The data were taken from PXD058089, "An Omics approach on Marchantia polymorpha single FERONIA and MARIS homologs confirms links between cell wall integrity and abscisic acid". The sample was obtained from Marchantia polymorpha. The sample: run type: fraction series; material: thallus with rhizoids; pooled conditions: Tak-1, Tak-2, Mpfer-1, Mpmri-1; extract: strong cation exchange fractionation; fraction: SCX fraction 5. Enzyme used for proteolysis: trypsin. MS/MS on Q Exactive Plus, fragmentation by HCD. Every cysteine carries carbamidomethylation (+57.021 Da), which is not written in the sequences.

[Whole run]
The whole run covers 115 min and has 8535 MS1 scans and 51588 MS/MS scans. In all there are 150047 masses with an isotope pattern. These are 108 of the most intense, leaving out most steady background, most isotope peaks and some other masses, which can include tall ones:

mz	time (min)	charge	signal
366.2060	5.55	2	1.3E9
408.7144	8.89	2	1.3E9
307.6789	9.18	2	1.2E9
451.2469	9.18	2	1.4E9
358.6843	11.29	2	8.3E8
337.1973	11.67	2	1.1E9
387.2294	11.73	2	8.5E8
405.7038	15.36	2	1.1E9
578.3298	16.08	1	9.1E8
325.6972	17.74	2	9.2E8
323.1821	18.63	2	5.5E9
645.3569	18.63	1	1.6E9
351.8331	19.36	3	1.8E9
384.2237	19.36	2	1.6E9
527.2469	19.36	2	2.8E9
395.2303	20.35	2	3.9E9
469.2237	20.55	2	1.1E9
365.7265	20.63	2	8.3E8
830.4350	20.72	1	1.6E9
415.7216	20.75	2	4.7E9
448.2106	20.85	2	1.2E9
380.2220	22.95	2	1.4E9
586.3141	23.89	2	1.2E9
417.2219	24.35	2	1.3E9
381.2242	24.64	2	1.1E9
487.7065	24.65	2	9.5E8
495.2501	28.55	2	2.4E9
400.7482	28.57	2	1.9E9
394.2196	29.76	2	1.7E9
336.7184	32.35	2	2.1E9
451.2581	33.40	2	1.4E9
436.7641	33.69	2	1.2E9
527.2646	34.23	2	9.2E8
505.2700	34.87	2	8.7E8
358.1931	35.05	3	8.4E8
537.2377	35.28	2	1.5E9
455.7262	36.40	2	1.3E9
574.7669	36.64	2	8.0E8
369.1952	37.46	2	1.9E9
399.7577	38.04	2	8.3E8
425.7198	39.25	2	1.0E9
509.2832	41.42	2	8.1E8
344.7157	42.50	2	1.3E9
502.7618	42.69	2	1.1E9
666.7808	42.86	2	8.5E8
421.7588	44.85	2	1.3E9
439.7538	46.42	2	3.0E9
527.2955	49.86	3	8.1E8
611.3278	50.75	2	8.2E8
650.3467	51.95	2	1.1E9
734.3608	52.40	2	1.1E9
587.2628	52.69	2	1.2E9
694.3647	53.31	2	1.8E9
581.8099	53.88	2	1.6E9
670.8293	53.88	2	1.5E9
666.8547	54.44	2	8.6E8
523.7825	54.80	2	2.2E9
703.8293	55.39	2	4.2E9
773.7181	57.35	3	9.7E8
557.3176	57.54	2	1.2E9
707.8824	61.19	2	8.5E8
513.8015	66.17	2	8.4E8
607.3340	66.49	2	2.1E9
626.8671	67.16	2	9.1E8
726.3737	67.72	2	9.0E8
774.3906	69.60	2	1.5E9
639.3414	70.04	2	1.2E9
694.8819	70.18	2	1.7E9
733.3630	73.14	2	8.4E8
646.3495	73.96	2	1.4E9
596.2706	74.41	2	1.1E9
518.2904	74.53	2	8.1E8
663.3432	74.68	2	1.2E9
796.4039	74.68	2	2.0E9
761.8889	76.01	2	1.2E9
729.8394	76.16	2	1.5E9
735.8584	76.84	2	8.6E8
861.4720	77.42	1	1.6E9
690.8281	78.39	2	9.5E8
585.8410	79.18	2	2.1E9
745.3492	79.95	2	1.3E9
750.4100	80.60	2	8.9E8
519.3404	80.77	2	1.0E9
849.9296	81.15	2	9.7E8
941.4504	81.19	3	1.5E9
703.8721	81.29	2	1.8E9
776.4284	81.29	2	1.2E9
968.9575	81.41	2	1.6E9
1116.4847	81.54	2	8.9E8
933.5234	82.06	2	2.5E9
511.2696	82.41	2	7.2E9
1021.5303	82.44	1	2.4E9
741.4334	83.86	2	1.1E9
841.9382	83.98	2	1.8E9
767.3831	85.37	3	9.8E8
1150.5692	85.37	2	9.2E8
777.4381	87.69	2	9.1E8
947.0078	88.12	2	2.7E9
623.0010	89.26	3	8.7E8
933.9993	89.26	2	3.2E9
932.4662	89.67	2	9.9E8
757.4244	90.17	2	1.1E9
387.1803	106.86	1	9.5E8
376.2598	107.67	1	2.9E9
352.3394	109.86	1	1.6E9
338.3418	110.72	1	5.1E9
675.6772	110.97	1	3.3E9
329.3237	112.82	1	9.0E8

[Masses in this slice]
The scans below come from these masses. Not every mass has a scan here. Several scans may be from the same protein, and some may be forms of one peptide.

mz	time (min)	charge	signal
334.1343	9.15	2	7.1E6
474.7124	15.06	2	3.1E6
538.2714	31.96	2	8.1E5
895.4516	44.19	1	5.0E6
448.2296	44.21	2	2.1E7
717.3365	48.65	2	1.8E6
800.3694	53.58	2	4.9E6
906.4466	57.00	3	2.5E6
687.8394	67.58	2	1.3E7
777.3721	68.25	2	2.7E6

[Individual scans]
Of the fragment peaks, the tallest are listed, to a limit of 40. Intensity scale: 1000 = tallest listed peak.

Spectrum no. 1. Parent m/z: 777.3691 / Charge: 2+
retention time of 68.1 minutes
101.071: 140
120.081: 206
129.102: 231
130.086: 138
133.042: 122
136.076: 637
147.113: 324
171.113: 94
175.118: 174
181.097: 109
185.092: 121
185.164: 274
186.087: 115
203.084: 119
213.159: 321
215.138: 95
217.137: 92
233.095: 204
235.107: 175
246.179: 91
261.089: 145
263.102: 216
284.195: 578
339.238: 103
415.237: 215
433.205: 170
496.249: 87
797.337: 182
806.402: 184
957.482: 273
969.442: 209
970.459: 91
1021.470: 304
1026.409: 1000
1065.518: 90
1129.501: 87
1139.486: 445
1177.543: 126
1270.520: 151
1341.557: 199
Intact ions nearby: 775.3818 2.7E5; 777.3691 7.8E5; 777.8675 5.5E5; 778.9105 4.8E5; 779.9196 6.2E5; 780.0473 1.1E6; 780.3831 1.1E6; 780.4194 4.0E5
Proposed peptide: VLAMIGGDGEDSYAR
Match probability: 99%
From: a variant or close relative of Uncharacterized protein (AXG93_1104s1080, A0A176WNP7)
Fragment assignments: immonium Y = 136.076, IG internal = 171.113, y_1 = 175.118, a_2 = 185.164, AM internal = 203.084, b_2 = 213.159, YA internal = 235.107, b_3 = 284.195, b_4 = 415.237, y_4 = 496.249, y_7 = 797.337, y_10 = 1026.409, y_11 = 1139.486, y_12 = 1270.520, y_13 = 1341.557

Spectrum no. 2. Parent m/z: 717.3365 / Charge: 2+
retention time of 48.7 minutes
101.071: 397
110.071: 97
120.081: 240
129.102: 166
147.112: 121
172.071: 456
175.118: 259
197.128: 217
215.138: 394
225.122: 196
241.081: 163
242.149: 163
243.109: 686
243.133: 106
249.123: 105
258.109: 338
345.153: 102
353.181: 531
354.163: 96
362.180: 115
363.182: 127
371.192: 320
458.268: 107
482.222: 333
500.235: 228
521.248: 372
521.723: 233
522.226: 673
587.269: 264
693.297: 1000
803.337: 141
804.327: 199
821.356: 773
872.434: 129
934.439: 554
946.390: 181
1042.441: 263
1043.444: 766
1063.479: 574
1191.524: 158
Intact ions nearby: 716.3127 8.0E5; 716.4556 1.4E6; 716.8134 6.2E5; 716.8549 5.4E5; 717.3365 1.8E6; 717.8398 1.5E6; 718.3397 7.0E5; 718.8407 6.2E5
Proposed peptide: ELQELQGDGTGMR
Match probability: 99%
From: Lipoxygenase (AXG93_1847s1470, A0A176VGX1)
Fragment assignments: immonium Q = 101.071, y_1 = 175.118, a_2 = 215.138, b_2-H2O = 225.122, LQ internal = 242.149, b_2 = 243.133, QE internal = 258.109, b_3-H2O = 353.181, b_3-NH3 = 354.163, y_3 = 363.182, b_3 = 371.192, b_4-H2O = 482.222, b_4 = 500.235, y_5 = 521.248, y_11-H2O^2 = 587.269, y_7 = 693.297, y_8-H2O = 803.337, y_8-NH3 = 804.327, y_8 = 821.356, y_9 = 934.439, y_10 = 1063.479

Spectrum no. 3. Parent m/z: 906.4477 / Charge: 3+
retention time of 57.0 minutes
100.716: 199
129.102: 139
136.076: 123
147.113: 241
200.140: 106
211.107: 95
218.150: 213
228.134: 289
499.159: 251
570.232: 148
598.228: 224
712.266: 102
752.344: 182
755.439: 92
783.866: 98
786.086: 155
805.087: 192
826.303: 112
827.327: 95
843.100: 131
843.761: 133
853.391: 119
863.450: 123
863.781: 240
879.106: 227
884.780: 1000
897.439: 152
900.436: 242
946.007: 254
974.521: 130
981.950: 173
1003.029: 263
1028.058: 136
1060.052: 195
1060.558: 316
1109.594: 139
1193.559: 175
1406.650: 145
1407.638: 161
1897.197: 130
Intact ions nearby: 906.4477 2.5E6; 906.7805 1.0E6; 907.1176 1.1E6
Proposed peptide: no peptide assigned

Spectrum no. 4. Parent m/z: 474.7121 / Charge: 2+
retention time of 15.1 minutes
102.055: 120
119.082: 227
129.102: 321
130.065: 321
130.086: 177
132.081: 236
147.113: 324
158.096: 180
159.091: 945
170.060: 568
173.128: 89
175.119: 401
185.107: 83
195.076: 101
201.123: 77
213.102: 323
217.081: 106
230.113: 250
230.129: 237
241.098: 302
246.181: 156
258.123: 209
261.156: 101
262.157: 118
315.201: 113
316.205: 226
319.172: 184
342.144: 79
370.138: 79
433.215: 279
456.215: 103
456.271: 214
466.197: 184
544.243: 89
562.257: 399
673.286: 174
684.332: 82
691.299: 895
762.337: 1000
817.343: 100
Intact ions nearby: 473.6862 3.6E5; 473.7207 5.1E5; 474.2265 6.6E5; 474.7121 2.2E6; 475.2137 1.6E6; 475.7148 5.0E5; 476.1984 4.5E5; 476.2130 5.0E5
Proposed peptide: WAEENGSR
Match probability: 99%
From: Uncharacterized protein (AXG93_1860s1230, A0A176VEI6)
Fragment assignments: immonium E = 102.055, immonium W = 159.091, y_1 = 175.119, a_2 = 230.129, b_2 = 258.123, y_3 = 319.172, y_4 = 433.215, precursor-NH3^2 = 466.197, y_5-H2O = 544.243, y_5 = 562.257, y_6-H2O = 673.286, y_6 = 691.299, y_7 = 762.337

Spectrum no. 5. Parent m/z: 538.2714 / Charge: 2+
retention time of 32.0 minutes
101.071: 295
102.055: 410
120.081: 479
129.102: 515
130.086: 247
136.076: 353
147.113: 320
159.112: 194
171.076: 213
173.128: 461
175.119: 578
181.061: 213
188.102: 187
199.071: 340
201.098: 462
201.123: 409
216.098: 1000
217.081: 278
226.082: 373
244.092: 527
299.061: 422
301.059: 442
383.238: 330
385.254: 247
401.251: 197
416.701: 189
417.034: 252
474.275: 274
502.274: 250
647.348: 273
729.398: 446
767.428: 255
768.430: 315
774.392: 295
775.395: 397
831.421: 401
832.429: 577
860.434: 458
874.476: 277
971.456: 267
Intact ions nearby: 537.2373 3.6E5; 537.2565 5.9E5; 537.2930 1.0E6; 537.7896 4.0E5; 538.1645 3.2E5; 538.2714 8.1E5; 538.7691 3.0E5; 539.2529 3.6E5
Proposed peptide: NTMNINAAAR
Match probability: 75%
From: a variant or close relative of Lipoxygenase (AXG93_1847s1470, A0A176VGX1), if the peptide is right
Fragment assignments: y_1 = 175.119, a_2 = 188.102, b_2-NH3 = 199.071, b_2 = 216.098, y_5 = 502.274, y_7 = 729.398, y_8 = 860.434

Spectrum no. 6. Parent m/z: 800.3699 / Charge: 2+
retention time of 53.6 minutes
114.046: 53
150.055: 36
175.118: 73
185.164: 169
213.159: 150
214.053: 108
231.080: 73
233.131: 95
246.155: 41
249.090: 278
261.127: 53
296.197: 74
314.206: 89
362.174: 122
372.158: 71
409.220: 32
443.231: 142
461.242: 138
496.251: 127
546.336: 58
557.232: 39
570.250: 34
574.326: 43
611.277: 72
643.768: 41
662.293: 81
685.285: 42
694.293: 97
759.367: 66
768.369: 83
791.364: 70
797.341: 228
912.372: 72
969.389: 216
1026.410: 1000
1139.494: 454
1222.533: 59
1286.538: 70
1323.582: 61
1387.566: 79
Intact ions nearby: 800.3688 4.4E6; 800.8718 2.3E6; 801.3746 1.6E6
Proposed peptide: VLTM[Oxidation]IGGDGEDSYAR
Match probability: 99%
From: Uncharacterized protein (AXG93_1104s1080, A0A176WNP7)
Fragment assignments: y_1 = 175.118, a_2 = 185.164, b_2 = 213.159, TM[Oxidation]-H2O internal = 231.080, M[Oxidation]I-CO internal = 233.131, y_2 = 246.155, TM[Oxidation] internal = 249.090, M[Oxidation]I internal = 261.127, b_3-H2O = 296.197, b_3 = 314.206, LTM[Oxidation] internal = 362.174, y_3 = 409.220, b_4-H2O = 443.231, b_4 = 461.242, y_4 = 496.251, y_11^2 = 570.250, b_5 = 574.326, y_5 = 611.277, y_12^2 = 643.768, y_13-CH4SO^2 = 662.293, y_13-H2O^2 = 685.285, y_13^2 = 694.293, precursor-CH4SO^2 = 768.369, precursor-H2O^2 = 791.364, y_7 = 797.341, y_8 = 912.372, y_9 = 969.389, y_10 = 1026.410, y_11 = 1139.494, y_12-CH4SO = 1222.533, y_12 = 1286.538, y_13-CH4SO = 1323.582, y_13 = 1387.566

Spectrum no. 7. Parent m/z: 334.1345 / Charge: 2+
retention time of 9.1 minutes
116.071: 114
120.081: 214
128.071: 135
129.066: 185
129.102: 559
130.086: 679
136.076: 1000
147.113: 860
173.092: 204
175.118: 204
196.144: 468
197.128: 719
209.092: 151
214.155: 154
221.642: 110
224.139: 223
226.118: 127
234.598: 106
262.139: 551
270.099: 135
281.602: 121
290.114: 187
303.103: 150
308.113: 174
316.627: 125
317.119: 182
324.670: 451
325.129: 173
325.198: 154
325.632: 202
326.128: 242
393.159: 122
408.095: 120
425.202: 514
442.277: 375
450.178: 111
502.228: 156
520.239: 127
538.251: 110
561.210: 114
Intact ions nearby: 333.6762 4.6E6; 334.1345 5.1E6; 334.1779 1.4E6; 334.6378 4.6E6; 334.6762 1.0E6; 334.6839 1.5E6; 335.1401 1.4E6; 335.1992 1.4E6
Proposed peptide: unassigned

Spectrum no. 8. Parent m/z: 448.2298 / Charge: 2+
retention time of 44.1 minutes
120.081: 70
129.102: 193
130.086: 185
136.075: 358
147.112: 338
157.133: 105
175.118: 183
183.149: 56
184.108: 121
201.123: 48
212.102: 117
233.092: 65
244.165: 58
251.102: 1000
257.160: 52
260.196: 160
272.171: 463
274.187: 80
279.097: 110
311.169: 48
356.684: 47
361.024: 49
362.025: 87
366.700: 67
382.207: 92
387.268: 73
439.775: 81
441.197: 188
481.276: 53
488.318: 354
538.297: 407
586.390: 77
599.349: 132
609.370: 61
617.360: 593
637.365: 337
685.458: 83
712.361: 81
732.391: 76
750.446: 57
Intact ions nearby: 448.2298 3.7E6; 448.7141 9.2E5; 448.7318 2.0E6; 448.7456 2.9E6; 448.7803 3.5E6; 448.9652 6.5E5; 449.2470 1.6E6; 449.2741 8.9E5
Proposed peptide: DYETIVR
Match probability: 99%
From: Uncharacterized protein (AXG93_1860s1230, A0A176VEI6)
Fragment assignments: immonium Y = 136.075, y_1 = 175.118, a_2 = 251.102, y_2-NH3 = 257.160, y_2 = 274.187, b_2 = 279.097, y_3 = 387.268, y_4 = 488.318, y_5-H2O = 599.349, y_5 = 617.360

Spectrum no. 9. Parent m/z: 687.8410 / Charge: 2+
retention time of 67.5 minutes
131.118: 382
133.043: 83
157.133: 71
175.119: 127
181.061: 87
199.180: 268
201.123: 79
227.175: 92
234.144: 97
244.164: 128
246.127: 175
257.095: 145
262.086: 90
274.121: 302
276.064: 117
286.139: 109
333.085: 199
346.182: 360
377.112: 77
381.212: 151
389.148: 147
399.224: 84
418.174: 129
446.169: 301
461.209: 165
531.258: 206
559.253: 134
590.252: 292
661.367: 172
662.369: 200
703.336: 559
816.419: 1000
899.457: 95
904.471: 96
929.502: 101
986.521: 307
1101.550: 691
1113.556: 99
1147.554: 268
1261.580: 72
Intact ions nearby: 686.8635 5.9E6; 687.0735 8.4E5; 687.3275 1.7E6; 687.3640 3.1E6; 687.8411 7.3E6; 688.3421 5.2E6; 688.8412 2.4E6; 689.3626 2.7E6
Proposed peptide: LCDGILLEDGNR
Match probability: 99%
From: Uncharacterized protein (AXG93_1860s1230, A0A176VEI6)
Fragment assignments: immonium C(cam) = 133.043, y_1 = 175.119, IL-CO internal = 199.180, IL internal = 227.175, a_2 = 246.127, b_2 = 274.121, CD internal = 276.064, DGI internal = 286.139, CDG internal = 333.085, y_3 = 346.182, b_3 = 389.148, DGIL internal = 399.224, a_4 = 418.174, b_4 = 446.169, y_4 = 461.209, a_5 = 531.258, b_5 = 559.253, y_5 = 590.252, y_6 = 703.336, y_7 = 816.419, y_8 = 929.502, y_9 = 986.521, y_10 = 1101.550, y_11 = 1261.580
Probably co-isolated: NM[Oxidation]DVQNYIFSK, charge 2, m/z 687.82; its peaks: y_2 = 234.144, b_2 = 262.086, b_3 = 377.112, y_3 = 381.212, y_7 = 899.457, y_9 = 1113.556

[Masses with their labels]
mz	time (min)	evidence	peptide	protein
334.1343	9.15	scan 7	unknown	-
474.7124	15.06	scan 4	WAEENGSR	Uncharacterized protein (A0A176VEI6)
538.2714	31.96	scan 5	NTMNINAAAR (uncertain)	a variant or close relative of Lipoxygenase (A0A176VGX1), if the peptide is right
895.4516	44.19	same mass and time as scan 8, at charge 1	DYETIVR	Uncharacterized protein (A0A176VEI6)
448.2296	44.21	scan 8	DYETIVR	Uncharacterized protein (A0A176VEI6)
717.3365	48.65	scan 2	ELQELQGDGTGMR	Lipoxygenase (A0A176VGX1)
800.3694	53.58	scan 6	VLTM[Oxidation]IGGDGEDSYAR	Uncharacterized protein (A0A176WNP7)
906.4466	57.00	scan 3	unknown	-
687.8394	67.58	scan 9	LCDGILLEDGNR	Uncharacterized protein (A0A176VEI6)
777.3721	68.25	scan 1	VLAMIGGDGEDSYAR	a variant or close relative of Uncharacterized protein (A0A176WNP7)

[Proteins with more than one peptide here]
- Scans 1 and 6: 2 peptides of Uncharacterized protein (AXG93_1104s1080, A0A176WNP7) or of its close relatives.
- Scans 4, 8 and 9: 3 peptides of Uncharacterized protein (AXG93_1860s1230, A0A176VEI6). These scans cover residues 331-337, 356-367 and 400-407 of its 540 residues.